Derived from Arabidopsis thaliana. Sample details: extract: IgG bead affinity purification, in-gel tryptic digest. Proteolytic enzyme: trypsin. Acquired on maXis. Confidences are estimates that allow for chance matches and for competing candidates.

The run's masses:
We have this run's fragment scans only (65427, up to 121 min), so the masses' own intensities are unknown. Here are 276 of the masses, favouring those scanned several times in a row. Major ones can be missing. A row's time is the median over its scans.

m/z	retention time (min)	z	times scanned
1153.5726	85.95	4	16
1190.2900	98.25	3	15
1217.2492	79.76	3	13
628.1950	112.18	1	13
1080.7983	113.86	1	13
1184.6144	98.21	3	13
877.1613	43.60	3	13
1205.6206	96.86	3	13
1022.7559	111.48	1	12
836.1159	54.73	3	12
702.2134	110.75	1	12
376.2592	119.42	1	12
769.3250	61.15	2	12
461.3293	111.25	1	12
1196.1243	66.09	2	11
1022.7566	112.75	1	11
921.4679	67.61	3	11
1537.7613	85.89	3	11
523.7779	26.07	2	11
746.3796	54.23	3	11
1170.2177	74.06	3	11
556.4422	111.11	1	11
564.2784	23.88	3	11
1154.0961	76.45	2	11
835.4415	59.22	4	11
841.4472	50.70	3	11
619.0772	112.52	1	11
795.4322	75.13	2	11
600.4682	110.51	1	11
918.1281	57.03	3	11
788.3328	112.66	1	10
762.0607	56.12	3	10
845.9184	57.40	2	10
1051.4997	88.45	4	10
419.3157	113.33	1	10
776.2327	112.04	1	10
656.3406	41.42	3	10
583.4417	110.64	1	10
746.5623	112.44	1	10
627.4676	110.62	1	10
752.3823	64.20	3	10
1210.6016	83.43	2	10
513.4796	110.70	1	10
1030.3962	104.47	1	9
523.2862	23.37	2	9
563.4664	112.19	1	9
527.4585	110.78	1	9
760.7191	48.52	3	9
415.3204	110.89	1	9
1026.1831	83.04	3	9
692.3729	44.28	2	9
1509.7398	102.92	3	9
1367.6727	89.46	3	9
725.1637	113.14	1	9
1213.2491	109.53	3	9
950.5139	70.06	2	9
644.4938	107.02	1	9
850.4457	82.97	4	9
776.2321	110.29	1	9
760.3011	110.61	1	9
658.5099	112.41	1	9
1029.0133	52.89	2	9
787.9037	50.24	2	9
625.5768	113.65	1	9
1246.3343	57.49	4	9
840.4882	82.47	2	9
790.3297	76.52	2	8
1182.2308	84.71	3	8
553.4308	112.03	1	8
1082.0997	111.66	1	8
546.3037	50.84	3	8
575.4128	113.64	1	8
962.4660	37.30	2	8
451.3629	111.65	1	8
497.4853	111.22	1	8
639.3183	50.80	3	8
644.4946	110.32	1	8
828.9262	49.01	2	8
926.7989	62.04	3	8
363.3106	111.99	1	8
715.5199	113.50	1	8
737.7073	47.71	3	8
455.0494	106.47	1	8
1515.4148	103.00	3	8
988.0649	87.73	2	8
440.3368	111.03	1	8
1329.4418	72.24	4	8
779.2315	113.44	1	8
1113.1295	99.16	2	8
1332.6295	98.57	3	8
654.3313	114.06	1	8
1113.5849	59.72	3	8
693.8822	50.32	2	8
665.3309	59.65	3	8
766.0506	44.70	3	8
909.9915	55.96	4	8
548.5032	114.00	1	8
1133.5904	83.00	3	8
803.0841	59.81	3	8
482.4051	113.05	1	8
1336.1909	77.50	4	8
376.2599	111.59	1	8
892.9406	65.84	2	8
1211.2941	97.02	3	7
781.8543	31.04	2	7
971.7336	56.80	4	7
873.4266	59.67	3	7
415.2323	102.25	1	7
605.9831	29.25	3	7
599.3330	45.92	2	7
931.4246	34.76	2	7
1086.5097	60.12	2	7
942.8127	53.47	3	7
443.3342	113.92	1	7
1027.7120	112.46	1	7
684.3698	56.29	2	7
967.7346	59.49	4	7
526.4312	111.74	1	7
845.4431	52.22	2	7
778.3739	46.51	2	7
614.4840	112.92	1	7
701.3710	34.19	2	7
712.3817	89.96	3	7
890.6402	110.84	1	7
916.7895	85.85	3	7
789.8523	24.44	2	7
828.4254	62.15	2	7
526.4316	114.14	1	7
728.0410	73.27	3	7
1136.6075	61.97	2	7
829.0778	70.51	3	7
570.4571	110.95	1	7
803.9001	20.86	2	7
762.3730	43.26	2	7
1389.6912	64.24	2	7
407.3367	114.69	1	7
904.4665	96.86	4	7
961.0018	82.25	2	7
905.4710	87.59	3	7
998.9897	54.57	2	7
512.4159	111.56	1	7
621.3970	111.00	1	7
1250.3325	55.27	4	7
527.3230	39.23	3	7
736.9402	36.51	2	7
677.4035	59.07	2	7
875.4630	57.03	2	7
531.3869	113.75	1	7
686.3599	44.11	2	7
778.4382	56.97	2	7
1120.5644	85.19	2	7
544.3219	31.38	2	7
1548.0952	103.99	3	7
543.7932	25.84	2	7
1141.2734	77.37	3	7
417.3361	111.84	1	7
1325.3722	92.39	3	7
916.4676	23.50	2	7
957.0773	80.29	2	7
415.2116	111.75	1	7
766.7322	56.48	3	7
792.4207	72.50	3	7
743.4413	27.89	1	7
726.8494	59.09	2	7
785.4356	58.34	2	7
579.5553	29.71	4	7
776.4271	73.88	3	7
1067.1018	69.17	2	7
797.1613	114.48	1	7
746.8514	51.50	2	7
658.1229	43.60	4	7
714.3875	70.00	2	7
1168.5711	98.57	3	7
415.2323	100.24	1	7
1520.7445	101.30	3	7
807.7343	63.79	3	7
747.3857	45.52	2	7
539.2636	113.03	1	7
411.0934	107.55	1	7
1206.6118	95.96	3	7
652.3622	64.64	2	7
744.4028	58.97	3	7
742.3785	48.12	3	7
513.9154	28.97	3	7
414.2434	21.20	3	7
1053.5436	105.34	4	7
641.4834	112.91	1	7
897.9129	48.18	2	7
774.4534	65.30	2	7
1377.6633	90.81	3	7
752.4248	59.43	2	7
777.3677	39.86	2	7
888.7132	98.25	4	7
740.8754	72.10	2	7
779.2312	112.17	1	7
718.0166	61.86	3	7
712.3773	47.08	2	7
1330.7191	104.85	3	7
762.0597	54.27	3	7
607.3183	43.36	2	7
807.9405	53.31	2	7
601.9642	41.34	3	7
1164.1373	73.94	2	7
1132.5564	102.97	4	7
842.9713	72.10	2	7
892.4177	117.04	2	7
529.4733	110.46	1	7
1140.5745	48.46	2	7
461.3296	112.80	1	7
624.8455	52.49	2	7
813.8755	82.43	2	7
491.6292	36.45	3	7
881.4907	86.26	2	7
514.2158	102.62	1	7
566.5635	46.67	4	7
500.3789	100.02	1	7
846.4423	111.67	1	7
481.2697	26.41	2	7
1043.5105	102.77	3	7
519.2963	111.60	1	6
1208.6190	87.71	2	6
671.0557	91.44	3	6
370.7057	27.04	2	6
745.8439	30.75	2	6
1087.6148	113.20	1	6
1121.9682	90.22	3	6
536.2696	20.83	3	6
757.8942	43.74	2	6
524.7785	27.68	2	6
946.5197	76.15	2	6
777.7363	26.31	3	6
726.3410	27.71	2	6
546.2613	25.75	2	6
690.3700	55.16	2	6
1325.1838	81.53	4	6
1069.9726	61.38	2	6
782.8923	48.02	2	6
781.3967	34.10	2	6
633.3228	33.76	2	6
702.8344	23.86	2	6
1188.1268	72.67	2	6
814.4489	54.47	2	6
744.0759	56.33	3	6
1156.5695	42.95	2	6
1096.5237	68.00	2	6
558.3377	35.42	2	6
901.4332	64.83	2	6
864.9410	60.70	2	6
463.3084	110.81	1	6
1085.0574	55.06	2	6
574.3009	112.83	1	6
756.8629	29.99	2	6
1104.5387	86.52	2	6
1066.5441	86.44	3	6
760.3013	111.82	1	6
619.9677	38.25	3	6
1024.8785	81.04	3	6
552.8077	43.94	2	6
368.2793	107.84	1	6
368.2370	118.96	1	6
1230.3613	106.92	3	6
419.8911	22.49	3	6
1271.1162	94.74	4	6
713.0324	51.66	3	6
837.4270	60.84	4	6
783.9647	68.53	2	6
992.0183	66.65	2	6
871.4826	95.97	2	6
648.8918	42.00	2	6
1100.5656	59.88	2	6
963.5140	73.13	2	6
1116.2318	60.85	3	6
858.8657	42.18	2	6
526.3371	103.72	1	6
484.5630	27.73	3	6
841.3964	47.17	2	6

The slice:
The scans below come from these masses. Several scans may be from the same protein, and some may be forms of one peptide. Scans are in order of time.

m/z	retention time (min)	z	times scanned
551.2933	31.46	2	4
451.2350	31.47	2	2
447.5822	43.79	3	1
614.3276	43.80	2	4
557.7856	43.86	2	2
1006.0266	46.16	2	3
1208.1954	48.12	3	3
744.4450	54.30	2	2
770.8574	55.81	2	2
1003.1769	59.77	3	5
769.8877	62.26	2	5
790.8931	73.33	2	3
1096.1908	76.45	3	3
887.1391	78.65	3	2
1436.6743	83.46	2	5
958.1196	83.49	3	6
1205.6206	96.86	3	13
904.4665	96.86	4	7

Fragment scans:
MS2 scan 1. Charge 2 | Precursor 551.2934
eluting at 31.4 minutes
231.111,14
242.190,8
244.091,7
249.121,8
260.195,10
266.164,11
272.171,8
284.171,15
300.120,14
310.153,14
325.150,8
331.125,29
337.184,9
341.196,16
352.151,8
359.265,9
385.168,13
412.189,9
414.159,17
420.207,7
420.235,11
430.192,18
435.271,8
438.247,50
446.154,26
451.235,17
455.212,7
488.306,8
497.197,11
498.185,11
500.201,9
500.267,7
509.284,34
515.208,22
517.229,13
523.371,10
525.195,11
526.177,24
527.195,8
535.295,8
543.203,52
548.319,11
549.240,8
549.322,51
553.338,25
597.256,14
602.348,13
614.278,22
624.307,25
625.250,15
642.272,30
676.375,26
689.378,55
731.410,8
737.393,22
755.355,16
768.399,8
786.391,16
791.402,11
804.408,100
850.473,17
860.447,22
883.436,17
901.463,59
Marked peaks: 260.195 is y2, 300.120 is internal-PDS, 331.125 is internal-SNE, 359.265 is y3, 414.159 is internal-PDSN, 430.192 is internal-SNEV, 446.154 is internal-DSNE, 451.235 is y8(2+), 488.306 is y4, 543.203 is internal-PDSNE, 597.256 is b6-NH3, 602.348 is y5, 614.278 is b6, 642.272 is internal-PDSNEV, 689.378 is y6, 786.391 is y7-H2O, 804.408 is y7, 901.463 is y8
Top hit: SLPDSNEVLK
Conf.: 99%
Source protein: Beta-adaptin-like protein B (BETAB-AD, Q9SUS3)
Likely also present: FTILDAPGHK (2+, m/z 549.80): 249.121 is b2, 284.171 is y2, 438.247 is y4, 509.284 is y5, 624.307 is y6, 737.393 is y7, 850.473 is y8

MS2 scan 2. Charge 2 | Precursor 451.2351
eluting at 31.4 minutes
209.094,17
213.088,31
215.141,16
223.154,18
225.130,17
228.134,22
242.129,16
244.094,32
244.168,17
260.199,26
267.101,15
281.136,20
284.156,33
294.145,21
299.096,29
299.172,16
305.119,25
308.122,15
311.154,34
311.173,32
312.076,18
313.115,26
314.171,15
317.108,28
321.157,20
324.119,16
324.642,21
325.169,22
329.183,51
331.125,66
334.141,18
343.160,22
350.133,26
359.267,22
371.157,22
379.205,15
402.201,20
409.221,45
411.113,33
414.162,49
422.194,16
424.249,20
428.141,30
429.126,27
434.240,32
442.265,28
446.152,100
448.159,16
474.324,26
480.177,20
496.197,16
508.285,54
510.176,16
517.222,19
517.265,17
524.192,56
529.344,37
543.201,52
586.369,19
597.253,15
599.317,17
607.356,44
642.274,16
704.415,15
Marked peaks: none made
Top hit: no confident match

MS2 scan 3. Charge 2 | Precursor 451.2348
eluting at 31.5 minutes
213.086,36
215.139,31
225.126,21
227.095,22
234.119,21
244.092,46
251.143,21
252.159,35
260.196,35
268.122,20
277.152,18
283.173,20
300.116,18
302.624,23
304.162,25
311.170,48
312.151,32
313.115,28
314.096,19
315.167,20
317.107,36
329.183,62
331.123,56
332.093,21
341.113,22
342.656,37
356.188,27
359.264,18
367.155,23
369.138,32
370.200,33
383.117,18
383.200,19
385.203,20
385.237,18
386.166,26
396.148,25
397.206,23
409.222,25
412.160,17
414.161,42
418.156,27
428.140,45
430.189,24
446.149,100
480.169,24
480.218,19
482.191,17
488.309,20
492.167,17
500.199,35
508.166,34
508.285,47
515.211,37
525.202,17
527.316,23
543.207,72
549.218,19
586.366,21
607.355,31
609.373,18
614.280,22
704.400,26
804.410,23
Compared with scan 1, the neutral mass is about 200.12 Da lighter. The peaks in common include that scan's y2, y3, y4 and y7. Moved by the same mass: scan 1's b6 to 414.161 (b4 here).
Marked peaks: 213.086 is b2, 260.196 is y2, 300.116 is b3, 359.264 is y3, 386.166 is a4, 396.148 is b4-H2O, 414.161 is b4, 488.309 is y4, 515.211 is a5, 525.202 is b5-H2O, 543.207 is b5, 804.410 is y7
Top hit: PDSNEVLK
Conf.: 98%
Source protein: Beta-adaptin-like protein B (BETAB-AD, Q9SUS3)

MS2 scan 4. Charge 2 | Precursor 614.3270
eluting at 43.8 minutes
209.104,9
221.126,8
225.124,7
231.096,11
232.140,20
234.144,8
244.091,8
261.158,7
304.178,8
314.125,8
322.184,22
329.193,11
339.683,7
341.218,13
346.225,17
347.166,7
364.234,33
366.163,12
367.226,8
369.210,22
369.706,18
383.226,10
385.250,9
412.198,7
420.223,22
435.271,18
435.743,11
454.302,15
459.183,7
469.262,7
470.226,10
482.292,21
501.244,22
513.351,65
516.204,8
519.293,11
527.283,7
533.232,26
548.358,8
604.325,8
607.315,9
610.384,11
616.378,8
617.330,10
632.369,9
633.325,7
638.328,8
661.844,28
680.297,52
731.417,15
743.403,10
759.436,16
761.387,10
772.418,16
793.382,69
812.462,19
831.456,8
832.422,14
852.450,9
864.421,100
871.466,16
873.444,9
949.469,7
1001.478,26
Marked peaks: 232.140 is y2, 322.184 is internal-LHA, 346.225 is b3-H2O, 347.166 is y3, 364.234 is b3, 435.271 is b4, 459.183 is y4-NH3, 501.244 is y9(2+), 516.204 is y5-NH3, 533.232 is y5, 548.358 is b5, 680.297 is y6, 793.382 is y7, 864.421 is y8, 1001.478 is y9
Top hit: ILHALFGEDGR
Conf.: 99%
Source protein: Beta-adaptin-like protein B (BETAB-AD, Q9SUS3)

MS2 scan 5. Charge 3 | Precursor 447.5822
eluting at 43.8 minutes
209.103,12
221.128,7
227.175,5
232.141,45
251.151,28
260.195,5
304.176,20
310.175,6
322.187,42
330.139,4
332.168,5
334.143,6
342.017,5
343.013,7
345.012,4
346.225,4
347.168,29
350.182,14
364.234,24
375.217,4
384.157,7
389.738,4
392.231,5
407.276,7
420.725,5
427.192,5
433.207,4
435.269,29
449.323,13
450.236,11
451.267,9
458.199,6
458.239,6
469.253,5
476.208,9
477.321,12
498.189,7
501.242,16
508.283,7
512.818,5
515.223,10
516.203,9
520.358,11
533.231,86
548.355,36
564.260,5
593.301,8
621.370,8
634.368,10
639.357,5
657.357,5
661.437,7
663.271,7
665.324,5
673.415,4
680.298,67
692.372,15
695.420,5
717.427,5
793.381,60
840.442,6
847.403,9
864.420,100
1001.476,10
Relative to scan 4, the neutral mass is about 113.09 Da heavier. The peaks in common include scan 4's y2, y3, y5, y6, y7, y8, y9 and y9(2+). Moved by the same mass: that scan's b3 to 477.321 (b4 here), b4 to 548.355 (b5 here), b5 to 661.437 (b6 here).
Marked peaks: 209.103 is internal-HA, 227.175 is b2, 232.141 is y2, 251.151 is internal-LH, 322.187 is internal-LHA, 330.139 is y3-NH3, 347.168 is y3, 364.234 is internal-ILH, 435.269 is internal-ILHA, 449.323 is a4, 458.199 is y4-H2O, 469.253 is internal-HALF, 476.208 is y4, 477.321 is b4, 501.242 is y9(2+), 515.223 is y5-H2O, 516.203 is y5-NH3, 520.358 is a5, 533.231 is y5, 548.355 is b5, 661.437 is b6, 663.271 is y6-NH3, 680.298 is y6, 793.381 is y7, 847.403 is y8-NH3, 864.420 is y8, 1001.476 is y9
Top hit: IILHALFGEDGR
Conf.: 99%
Source protein: Beta-adaptin-like protein B (BETAB-AD, Q9SUS3)

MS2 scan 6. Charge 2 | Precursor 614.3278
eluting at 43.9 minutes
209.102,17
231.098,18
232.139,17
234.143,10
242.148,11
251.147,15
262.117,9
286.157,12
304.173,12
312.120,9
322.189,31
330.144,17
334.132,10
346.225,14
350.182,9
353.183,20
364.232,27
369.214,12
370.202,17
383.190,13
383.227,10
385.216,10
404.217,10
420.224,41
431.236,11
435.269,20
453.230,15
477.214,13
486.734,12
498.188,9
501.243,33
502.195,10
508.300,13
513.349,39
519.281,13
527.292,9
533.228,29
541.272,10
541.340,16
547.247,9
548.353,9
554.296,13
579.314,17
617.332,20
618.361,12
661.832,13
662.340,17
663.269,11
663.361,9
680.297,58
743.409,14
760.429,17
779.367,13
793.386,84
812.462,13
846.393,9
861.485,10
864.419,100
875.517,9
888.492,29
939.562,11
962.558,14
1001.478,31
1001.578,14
The same precursor as scan 4 and at about the same time. Recurring here: scan 4's b5, y2, y5, y6, y7, y8, y9 and y9(2+).
Marked peaks: 232.139 is y2, 322.189 is internal-LHA, 330.144 is y3-NH3, 346.225 is b3-H2O, 364.232 is b3, 435.269 is b4, 501.243 is y9(2+), 533.228 is y5, 548.353 is b5, 663.269 is y6-NH3, 680.297 is y6, 793.386 is y7, 864.419 is y8, 1001.478 is y9
Top hit: ILHALFGEDGR
Conf.: 99%
Source protein: Beta-adaptin-like protein B (BETAB-AD, Q9SUS3)

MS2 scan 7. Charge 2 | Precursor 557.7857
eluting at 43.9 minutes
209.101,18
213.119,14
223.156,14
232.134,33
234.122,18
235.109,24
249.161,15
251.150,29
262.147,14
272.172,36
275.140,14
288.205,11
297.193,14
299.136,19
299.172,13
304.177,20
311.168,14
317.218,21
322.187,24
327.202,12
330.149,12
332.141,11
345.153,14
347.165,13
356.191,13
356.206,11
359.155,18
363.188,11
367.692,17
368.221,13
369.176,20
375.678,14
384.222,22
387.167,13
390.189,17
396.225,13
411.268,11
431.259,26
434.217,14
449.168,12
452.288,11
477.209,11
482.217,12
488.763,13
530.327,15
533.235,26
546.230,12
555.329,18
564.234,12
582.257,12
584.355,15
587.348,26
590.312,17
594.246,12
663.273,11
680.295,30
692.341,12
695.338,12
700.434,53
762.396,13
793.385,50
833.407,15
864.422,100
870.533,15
Relative to scan 4, the neutral mass is about 113.08 Da lighter. Recurring here: scan 4's y3, y5, y6, y7 and y8. Moved by the same mass: scan 4's b3 to 251.150 (b2 here), b4 to 322.187 (b3 here).
Marked peaks: 223.156 is a2, 251.150 is b2, 304.177 is b3-H2O, 322.187 is b3, 332.141 is y6-NH3(2+), 347.165 is y3, 449.168 is internal-FGED, 533.235 is y5, 663.273 is y6-NH3, 680.295 is y6, 793.385 is y7, 864.422 is y8
Top hit: LHALFGEDGR
Conf.: 99%
Source protein: Beta-adaptin-like protein B (BETAB-AD, Q9SUS3)

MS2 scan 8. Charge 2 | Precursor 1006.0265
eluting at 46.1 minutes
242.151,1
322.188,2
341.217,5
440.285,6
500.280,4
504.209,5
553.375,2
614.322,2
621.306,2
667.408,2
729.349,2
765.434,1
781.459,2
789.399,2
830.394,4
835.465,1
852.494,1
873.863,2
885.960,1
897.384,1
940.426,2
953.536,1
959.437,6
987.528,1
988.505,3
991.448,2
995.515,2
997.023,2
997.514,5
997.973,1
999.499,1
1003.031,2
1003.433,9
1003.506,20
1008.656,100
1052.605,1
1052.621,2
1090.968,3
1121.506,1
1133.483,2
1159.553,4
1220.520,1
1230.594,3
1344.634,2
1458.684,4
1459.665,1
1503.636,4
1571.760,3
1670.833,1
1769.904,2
Marked peaks: 242.151 is b2, 341.217 is b3, 440.285 is b4, 500.280 is y4, 553.375 is b5, 614.322 is y5, 667.408 is b6, 729.349 is y6, 781.459 is b7, 830.394 is y7, 835.465 is b8-NH3, 852.494 is b8, 953.536 is b9, 959.437 is y8, 997.023 is parent-H2O(2+), 997.514 is parent-NH3(2+), 1052.605 is b10, 1159.553 is y10, 1230.594 is y11, 1344.634 is y12, 1458.684 is y13, 1571.760 is y14, 1670.833 is y15, 1769.904 is y16
Top hit: IQVVLNNATVETDNPDLR
Conf.: 99%
Source protein: Beta-adaptin-like protein B (BETAB-AD, Q9SUS3) (or a close relative)

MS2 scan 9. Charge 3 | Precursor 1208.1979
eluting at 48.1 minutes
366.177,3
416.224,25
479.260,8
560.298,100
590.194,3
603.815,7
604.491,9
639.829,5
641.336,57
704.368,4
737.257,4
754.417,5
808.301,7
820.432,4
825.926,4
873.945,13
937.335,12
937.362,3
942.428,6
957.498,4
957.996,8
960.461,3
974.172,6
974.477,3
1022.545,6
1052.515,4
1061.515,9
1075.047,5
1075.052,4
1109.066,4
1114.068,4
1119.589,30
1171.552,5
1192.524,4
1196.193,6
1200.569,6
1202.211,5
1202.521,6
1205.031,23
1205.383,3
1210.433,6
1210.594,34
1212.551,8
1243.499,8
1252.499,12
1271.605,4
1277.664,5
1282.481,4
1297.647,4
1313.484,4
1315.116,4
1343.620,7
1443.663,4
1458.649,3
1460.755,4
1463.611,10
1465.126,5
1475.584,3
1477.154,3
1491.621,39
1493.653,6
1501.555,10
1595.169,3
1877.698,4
Marked peaks: 366.177 is internal-PPGN, 416.224 is y4, 479.260 is internal-PPGNI, 560.298 is y11(2+), 590.194 is b5, 603.815 is y12(2+), 641.336 is y6, 737.257 is b6, 754.417 is y7, 808.301 is b7, 873.945 is y18(2+), 937.335 is b8, 974.477 is y20(2+), 1022.545 is y10, 1052.515 is y22-H2O(2+), 1061.515 is y22(2+), 1119.589 is y11, 1171.552 is y24(2+), 1202.211 is parent-H2O(3+), 1202.521 is parent-NH3(3+), 1210.433 is b11, 1271.605 is y26(2+), 1277.664 is y13, 1315.116 is y27(2+), 1343.620 is y28(2+), 1443.663 is y30(2+), 1501.555 is b14
Top hit: TEDEDFAEGSEAGYSSSNPVDSAASPPGNIPQPSGR
Conf.: 99%
Source protein: Beta-adaptin-like protein B (BETAB-AD, Q9SUS3)

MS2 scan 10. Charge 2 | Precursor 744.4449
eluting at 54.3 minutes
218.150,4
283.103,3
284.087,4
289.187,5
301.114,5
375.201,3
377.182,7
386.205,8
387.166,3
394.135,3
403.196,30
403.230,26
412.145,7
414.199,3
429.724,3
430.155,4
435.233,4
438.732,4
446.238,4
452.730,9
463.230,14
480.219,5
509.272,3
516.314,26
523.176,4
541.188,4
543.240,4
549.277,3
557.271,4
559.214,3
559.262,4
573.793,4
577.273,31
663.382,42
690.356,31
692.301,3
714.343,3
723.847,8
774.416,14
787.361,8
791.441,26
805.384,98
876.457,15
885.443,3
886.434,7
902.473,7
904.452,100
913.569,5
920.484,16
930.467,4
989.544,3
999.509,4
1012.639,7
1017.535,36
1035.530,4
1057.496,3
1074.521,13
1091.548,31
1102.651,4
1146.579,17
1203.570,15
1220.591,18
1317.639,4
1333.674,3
Marked peaks: 377.182 is b3, 885.443 is b8-H2O, 886.434 is b8-NH3, 913.569 is y8, 999.509 is b9-NH3, 1012.639 is y9
Top hit: VNYVVQEAIIVIK
Conf.: 90%
Source protein: Beta-adaptin-like protein B (BETAB-AD, Q9SUS3) (or a close relative)

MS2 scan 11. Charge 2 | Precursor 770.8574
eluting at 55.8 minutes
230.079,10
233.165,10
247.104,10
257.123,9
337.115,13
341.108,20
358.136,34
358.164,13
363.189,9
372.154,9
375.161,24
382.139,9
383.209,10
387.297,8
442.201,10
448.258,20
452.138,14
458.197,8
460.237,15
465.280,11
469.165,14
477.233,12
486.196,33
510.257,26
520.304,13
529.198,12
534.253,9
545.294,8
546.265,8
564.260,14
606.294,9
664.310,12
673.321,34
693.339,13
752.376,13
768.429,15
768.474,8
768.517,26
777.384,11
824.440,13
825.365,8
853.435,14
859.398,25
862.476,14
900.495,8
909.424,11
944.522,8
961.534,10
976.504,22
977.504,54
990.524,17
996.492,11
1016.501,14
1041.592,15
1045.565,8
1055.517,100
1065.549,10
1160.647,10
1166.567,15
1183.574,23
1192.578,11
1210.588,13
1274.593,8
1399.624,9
Marked peaks: 230.079 is b2, 341.108 is b3-NH3, 358.136 is b3, 363.189 is y3, 383.209 is internal-PVW, 458.197 is a4, 469.165 is b4-NH3, 486.196 is b4, 510.257 is y4, 664.310 is b6-H2O, 673.321 is y5, 693.339 is internal-PVWYF, 859.398 is y6, 1055.517 is y8, 1166.567 is y9-NH3, 1183.574 is y9
Top hit: N[Deamidated]NQQPVWYFTDK
Conf.: 50%
Alternatives: NN[Deamidated]QQPVWYFTDK 45%
Source protein: Beta-adaptin-like protein B (BETAB-AD, Q9SUS3)

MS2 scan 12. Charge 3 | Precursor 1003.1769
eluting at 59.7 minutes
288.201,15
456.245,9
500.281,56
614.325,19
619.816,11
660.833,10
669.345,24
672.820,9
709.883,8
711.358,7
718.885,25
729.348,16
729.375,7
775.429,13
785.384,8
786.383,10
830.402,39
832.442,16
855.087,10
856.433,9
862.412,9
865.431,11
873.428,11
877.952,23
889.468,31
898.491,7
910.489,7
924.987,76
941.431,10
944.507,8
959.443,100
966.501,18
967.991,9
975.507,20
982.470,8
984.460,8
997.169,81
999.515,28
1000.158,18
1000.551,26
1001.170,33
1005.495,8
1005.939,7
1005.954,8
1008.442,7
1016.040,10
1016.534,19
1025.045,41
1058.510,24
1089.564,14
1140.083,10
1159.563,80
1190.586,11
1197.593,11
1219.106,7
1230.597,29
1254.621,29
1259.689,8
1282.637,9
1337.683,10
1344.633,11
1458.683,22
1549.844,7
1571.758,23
Against scan 8, this peptide measures about 996.47 Da heavier. Shared peaks include that scan's y6, y7, y8, y10, y11, y12, y13 and y14. Moved by the same mass: scan 8's b3 to 1337.683 (b12 here), b5 to 1549.844 (b14 here).
Marked peaks: 288.201 is y2, 456.245 is b4, 500.281 is y4, 614.325 is y5, 619.816 is b11(2+), 660.833 is b12-NH3(2+), 669.345 is b12(2+), 672.820 is y12(2+), 709.883 is b13-H2O(2+), 718.885 is b13(2+), 729.348 is y6, 775.429 is b14(2+), 786.383 is y14(2+), 830.402 is y7, 832.442 is b15(2+), 889.468 is b16(2+), 924.987 is b17(2+), 941.431 is y8-H2O, 959.443 is y8, 966.501 is b18-H2O(2+), 975.507 is b18(2+), 997.169 is parent-H2O(3+), 1016.040 is b19-H2O(2+), 1016.534 is b19-NH3(2+), 1025.045 is b19(2+), 1058.510 is y9, 1089.564 is b20(2+), 1140.083 is b21(2+), 1159.563 is y10, 1190.586 is y21-H2O(2+), 1197.593 is b22(2+), 1230.597 is y11, 1254.621 is b23(2+), 1337.683 is b12, 1344.633 is y12, 1458.683 is y13, 1549.844 is b14, 1571.758 is y14
Top hit: KPTEGPQQMIQVVLNNATVETDNPDLR
Conf.: 98%
Source protein: Beta-adaptin-like protein B (BETAB-AD, Q9SUS3) (or a close relative)

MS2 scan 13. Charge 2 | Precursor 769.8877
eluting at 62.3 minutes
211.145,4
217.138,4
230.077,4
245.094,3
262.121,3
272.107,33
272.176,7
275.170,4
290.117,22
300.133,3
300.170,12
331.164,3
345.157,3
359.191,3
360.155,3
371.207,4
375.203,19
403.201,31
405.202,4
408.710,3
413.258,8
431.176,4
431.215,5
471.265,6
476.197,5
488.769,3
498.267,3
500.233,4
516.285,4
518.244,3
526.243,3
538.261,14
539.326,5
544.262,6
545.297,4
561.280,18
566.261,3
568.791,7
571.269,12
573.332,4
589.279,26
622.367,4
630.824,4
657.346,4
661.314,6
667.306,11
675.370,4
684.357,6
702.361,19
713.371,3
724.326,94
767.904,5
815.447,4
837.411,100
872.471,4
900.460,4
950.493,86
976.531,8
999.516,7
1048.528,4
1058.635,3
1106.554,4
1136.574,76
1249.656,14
Marked peaks: 262.121 is a3, 272.107 is b3-H2O, 272.176 is internal-IW-CO, 290.117 is b3, 300.170 is internal-IW, 375.203 is a4, 403.201 is b4, 518.244 is internal-SMIW, 538.261 is y4, 568.791 is y9(2+), 571.269 is b5-H2O, 589.279 is b5, 667.306 is y5, 684.357 is b6-H2O, 702.361 is b6, 724.326 is y6, 815.447 is b7, 837.411 is y7, 872.471 is b8, 950.493 is y8, 1136.574 is y9, 1249.656 is y10
Top hit: ASMIWIIGEYAER
Conf.: 99%
Source protein: Beta-adaptin-like protein B (BETAB-AD, Q9SUS3) (or a close relative)

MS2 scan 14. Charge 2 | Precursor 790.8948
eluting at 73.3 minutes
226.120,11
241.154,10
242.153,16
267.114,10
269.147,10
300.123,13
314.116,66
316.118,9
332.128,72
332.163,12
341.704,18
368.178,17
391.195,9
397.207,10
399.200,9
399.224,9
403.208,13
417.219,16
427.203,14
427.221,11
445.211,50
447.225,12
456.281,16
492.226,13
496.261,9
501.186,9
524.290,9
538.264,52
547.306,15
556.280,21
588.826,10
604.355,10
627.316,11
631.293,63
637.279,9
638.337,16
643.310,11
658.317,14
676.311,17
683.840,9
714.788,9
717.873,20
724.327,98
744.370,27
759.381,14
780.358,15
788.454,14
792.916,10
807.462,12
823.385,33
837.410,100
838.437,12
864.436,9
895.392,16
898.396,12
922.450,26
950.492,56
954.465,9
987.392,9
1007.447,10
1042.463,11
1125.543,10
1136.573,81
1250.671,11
Relative to scan 13, this peptide measures about 42.01 Da heavier. The peaks in common include that scan's y4, y6, y7, y8 and y9. Shifted by that mass: that scan's b3 to 332.128, b4 to 445.211, b5 to 631.293, b6 to 744.370.
Marked peaks: 314.116 is b3-H2O, 332.128 is b3, 332.163 is internal-SMI, 417.219 is a4, 427.203 is b4-H2O, 445.211 is b4, 538.264 is y4, 631.293 is b5, 724.327 is y6, 744.370 is b6, 837.410 is y7, 950.492 is y8, 1136.573 is y9
Top hit: [Acetyl]-ASMIWIIGEYAER
Conf.: 90%
Source protein: Beta-adaptin-like protein B (BETAB-AD, Q9SUS3) (or a close relative)

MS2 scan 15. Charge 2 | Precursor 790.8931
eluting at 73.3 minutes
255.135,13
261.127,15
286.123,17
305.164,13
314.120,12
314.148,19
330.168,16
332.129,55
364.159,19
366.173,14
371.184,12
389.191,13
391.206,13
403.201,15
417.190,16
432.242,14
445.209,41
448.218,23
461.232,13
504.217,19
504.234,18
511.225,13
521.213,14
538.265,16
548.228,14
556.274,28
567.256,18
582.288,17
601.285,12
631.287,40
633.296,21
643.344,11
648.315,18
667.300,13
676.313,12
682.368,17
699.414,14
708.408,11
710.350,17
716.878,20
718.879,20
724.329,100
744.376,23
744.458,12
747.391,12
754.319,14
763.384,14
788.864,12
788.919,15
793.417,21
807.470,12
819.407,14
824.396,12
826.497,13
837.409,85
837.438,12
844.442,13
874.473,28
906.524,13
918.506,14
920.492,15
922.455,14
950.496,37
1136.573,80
Same precursor as scan 14 and at about the same time. The peaks in common include scan 14's b4, b5, b6, y4, y6, y7, y8 and y9.
Marked peaks: 314.120 is b3-H2O, 332.129 is b3, 445.209 is b4, 538.265 is y4, 631.287 is b5, 667.300 is y5, 724.329 is y6, 744.376 is b6, 819.407 is y7-H2O, 837.409 is y7, 950.496 is y8, 1136.573 is y9
Top hit: [Acetyl]-ASMIWIIGEYAER
Conf.: 90%
Source protein: Beta-adaptin-like protein B (BETAB-AD, Q9SUS3) (or a close relative)

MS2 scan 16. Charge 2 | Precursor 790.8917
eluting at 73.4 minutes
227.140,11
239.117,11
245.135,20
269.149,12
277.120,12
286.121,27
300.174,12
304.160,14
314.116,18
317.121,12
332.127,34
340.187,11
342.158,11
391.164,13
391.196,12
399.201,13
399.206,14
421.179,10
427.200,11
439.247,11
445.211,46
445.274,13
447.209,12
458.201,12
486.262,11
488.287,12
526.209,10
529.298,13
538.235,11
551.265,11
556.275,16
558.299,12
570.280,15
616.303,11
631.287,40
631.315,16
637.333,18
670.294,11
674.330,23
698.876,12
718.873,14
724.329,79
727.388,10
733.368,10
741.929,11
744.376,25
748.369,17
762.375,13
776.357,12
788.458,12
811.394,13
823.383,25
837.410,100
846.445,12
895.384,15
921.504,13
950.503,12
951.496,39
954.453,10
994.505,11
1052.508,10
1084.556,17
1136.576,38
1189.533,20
Against scan 13, the neutral mass is about 42.01 Da heavier. Shared peaks include scan 13's y6, y7, y8 and y9. Shifted by that mass: that scan's b3 to 332.127, b4 to 445.211, b5 to 631.287, b6 to 744.376.
Marked peaks: 304.160 is y2, 314.116 is b3-H2O, 332.127 is b3, 427.200 is b4-H2O, 445.211 is b4, 447.209 is internal-M[Oxidation]IW, 631.287 is b5, 724.329 is y6, 733.368 is y12-H2O(2+), 744.376 is b6, 837.410 is y7, 950.503 is y8, 1136.576 is y9
Top hit: [Delta:H(2)C(2)]-ASM[Oxidation]IWIIGEYAER
Conf.: 90%
Source protein: Beta-adaptin-like protein B (BETAB-AD, Q9SUS3) (or a close relative)

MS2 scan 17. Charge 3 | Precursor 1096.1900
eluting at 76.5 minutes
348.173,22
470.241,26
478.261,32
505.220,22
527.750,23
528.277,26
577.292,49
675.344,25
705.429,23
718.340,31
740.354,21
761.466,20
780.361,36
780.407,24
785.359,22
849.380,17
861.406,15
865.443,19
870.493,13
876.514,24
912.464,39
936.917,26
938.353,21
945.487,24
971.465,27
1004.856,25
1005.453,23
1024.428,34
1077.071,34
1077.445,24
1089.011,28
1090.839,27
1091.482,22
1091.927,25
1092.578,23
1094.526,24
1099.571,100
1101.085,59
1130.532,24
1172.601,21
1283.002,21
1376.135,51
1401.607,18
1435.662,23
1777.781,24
Marked peaks: 528.277 is b5, 675.344 is b6, 780.361 is b13(2+), 780.407 is y6, 1094.526 is b19(2+), 1376.135 is b24(2+)
Top hit: KDGQVFYSMLFENNSQSVLDGFMIQFNK
Conf.: 60%
Source protein: Beta-adaptin-like protein B (BETAB-AD, Q9SUS3), if the peptide is right

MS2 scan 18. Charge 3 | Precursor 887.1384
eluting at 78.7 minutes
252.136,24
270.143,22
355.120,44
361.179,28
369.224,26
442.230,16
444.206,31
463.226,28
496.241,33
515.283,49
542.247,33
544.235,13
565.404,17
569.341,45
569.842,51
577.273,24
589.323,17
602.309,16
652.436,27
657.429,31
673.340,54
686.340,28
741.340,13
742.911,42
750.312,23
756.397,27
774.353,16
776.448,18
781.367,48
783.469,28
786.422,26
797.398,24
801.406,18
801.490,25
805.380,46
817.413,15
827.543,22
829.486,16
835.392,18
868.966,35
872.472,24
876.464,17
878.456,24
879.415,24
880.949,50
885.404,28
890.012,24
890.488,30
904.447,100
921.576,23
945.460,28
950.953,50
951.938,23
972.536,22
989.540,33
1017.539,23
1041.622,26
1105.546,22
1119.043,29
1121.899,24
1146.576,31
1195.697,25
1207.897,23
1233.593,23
Marked peaks: 569.842 is y11(2+), 657.429 is y6, 673.340 is b6, 742.911 is y15(2+), 786.422 is b7, 1041.622 is y10, 1195.697 is y12
Top hit: TMLPMVLFQNMSAGPPSSLLQVAVK
Conf.: 90%
Source protein: Beta-adaptin-like protein B (BETAB-AD, Q9SUS3)

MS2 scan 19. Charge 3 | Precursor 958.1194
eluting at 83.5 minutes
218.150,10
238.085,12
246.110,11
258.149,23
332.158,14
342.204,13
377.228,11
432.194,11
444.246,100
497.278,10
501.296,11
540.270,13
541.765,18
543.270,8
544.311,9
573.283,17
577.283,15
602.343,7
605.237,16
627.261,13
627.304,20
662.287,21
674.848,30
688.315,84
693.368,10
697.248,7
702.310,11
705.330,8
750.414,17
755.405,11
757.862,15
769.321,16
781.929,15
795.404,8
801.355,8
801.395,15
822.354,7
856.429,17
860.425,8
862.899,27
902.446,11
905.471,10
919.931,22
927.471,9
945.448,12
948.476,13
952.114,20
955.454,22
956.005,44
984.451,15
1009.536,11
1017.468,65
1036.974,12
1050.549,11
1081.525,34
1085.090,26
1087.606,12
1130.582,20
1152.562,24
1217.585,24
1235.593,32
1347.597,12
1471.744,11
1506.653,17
Marked peaks: 218.150 is y2, 444.246 is y4, 573.283 is y5, 688.315 is y6, 801.395 is y7, 902.446 is y8, 952.114 is parent-H2O(3+), 1017.468 is y9, 1081.525 is b9, 1152.562 is b10, 1217.585 is y11, 1235.593 is b11-H2O, 1506.653 is y13
Top hit: YPNTYESIIATLC[Carbamidomethyl]ESLDTLDEPEAK
Conf.: 90%
Source protein: Beta-adaptin-like protein B (BETAB-AD, Q9SUS3) (or a close relative)

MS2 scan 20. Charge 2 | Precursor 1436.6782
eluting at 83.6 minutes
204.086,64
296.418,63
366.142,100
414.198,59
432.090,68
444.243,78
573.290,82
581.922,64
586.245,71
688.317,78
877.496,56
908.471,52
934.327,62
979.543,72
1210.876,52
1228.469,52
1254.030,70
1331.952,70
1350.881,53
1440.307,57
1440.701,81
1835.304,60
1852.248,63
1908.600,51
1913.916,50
The same neutral mass as scan 19, at another charge and at about the same time. Recurring here: scan 19's y4, y5 and y6.
Marked peaks: 444.243 is y4, 573.290 is y5, 688.317 is y6
Top hit: YPNTYESIIATLC[Carbamidomethyl]ESLDTLDEPEAK
Conf.: 60%
Source protein: Beta-adaptin-like protein B (BETAB-AD, Q9SUS3) (or a close relative), if the peptide is right

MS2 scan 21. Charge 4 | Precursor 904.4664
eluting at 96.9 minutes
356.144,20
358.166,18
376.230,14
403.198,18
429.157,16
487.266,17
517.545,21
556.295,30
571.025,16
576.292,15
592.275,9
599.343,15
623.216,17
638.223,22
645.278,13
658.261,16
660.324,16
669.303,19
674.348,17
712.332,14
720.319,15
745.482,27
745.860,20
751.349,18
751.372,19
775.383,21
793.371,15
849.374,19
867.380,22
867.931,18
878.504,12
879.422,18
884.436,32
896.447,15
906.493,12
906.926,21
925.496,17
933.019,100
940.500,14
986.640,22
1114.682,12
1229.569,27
Marked peaks: 356.144 is internal-PEE, 658.261 is b6, 745.482 is y7, 884.436 is b8, 933.019 is y17(2+), 1114.682 is y10, 1229.569 is b11-H2O
Top hit: IDNADELLESFLENFPEEPAQVQLQLLTATVK
Conf.: 60%
Source protein: Beta-adaptin-like protein B (BETAB-AD, Q9SUS3) (or a close relative), if the peptide is right

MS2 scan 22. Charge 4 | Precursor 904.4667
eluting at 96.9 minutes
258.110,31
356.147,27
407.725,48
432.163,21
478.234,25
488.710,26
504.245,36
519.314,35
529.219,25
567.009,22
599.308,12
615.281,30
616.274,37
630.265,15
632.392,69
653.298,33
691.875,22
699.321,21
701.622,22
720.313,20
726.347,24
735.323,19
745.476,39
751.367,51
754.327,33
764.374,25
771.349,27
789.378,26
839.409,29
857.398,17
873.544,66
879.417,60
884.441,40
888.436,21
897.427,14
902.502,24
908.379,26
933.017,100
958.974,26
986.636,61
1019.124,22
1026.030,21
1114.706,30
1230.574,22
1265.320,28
Marked peaks: 356.147 is internal-PEE, 504.245 is internal-FLEN, 519.314 is y5, 529.219 is b5, 632.392 is y6, 745.476 is y7, 754.327 is b7-NH3, 771.349 is b7, 873.544 is y8, 884.441 is b8, 933.017 is y17(2+), 986.636 is y9, 1230.574 is b11-NH3
Top hit: IDNADELLESFLENFPEEPAQVQLQLLTATVK
Conf.: 90%
Source protein: Beta-adaptin-like protein B (BETAB-AD, Q9SUS3) (or a close relative)

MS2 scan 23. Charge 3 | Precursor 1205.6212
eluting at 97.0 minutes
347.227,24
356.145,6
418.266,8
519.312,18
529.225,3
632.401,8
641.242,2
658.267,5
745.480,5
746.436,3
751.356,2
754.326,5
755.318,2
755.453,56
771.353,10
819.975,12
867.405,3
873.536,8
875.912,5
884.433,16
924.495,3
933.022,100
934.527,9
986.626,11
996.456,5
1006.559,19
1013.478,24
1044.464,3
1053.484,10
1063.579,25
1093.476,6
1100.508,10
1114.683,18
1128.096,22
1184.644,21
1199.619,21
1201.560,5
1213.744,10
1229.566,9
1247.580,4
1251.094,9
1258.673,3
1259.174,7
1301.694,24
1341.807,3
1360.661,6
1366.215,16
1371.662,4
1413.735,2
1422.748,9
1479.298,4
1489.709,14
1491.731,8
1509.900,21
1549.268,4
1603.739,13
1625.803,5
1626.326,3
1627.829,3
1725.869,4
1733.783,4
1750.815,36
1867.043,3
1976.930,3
Same neutral mass as scan 22, at another charge and at about the same time. Shared peaks include that scan's b7, b8, y5, y6, y7, y8, y9 and y17(2+).
Marked peaks: 347.227 is y3, 356.145 is internal-PEE, 418.266 is y4, 519.312 is y5, 529.225 is b5, 632.401 is y6, 641.242 is b6-NH3, 658.267 is b6, 745.480 is y7, 754.326 is b7-NH3, 755.453 is y14(2+), 771.353 is b7, 819.975 is y15(2+), 867.405 is b8-NH3, 873.536 is y8, 884.433 is b8, 933.022 is y17(2+), 986.626 is y9, 996.456 is b9-NH3, 1006.559 is y18(2+), 1013.478 is b9, 1063.579 is y19(2+), 1100.508 is b10, 1114.683 is y10, 1128.096 is y20(2+), 1184.644 is y21(2+), 1199.619 is parent-H2O(3+), 1213.744 is y11, 1229.566 is b11-H2O, 1247.580 is b11, 1301.694 is y23(2+), 1341.807 is y12, 1360.661 is b12, 1366.215 is y24(2+), 1413.735 is y25-H2O(2+), 1422.748 is y25(2+), 1479.298 is y26(2+), 1489.709 is b13, 1509.900 is y14, 1603.739 is b14, 1627.829 is y29-H2O(2+), 1733.783 is b15-NH3, 1750.815 is b15, 1976.930 is b17
Top hit: IDNADELLESFLENFPEEPAQVQLQLLTATVK
Conf.: 99%
Source protein: Beta-adaptin-like protein B (BETAB-AD, Q9SUS3) (or a close relative)

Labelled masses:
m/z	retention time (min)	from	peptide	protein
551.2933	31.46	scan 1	SLPDSNEVLK	BETAB-AD
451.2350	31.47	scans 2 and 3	PDSNEVLK	BETAB-AD
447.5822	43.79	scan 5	IILHALFGEDGR	BETAB-AD
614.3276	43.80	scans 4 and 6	ILHALFGEDGR	BETAB-AD
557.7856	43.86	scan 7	LHALFGEDGR	BETAB-AD
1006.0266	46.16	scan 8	IQVVLNNATVETDNPDLR	BETAB-AD (or a close relative)
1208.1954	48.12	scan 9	TEDEDFAEGSEAGYSSSNPVDSAASPPGNIPQPSGR	BETAB-AD
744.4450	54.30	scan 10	VNYVVQEAIIVIK	BETAB-AD (or a close relative)
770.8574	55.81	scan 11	N[Deamidated]NQQPVWYFTDK (site uncertain)	BETAB-AD
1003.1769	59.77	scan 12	KPTEGPQQMIQVVLNNATVETDNPDLR	BETAB-AD (or a close relative)
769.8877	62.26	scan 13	ASMIWIIGEYAER	BETAB-AD (or a close relative)
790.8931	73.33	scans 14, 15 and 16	[Acetyl]-ASMIWIIGEYAER	BETAB-AD (or a close relative)
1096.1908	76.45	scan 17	KDGQVFYSMLFENNSQSVLDGFMIQFNK (uncertain)	BETAB-AD, if the peptide is right
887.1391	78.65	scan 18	TMLPMVLFQNMSAGPPSSLLQVAVK	BETAB-AD
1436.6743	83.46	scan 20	YPNTYESIIATLC[Carbamidomethyl]ESLDTLDEPEAK (uncertain)	BETAB-AD (or a close relative), if the peptide is right
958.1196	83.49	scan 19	YPNTYESIIATLC[Carbamidomethyl]ESLDTLDEPEAK	BETAB-AD (or a close relative)
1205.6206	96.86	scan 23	IDNADELLESFLENFPEEPAQVQLQLLTATVK	BETAB-AD (or a close relative)
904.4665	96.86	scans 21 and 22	IDNADELLESFLENFPEEPAQVQLQLLTATVK	BETAB-AD (or a close relative)

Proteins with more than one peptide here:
- Scans 1, 3, 4, 5, 6, 7, 8, 9, 10, 11, 12, 13, 14, 15, 16, 18, 19, 22 and 23: 14 peptides of Beta-adaptin-like protein B (BETAB-AD, Q9SUS3). These scans cover residues 403-415, 421-490, 495-521, 593-628, 739-787 and 799-808 of its 894 residues. 6 of the peptides could also come from a close relative. Scans 17, 20 and 21 may belong here too.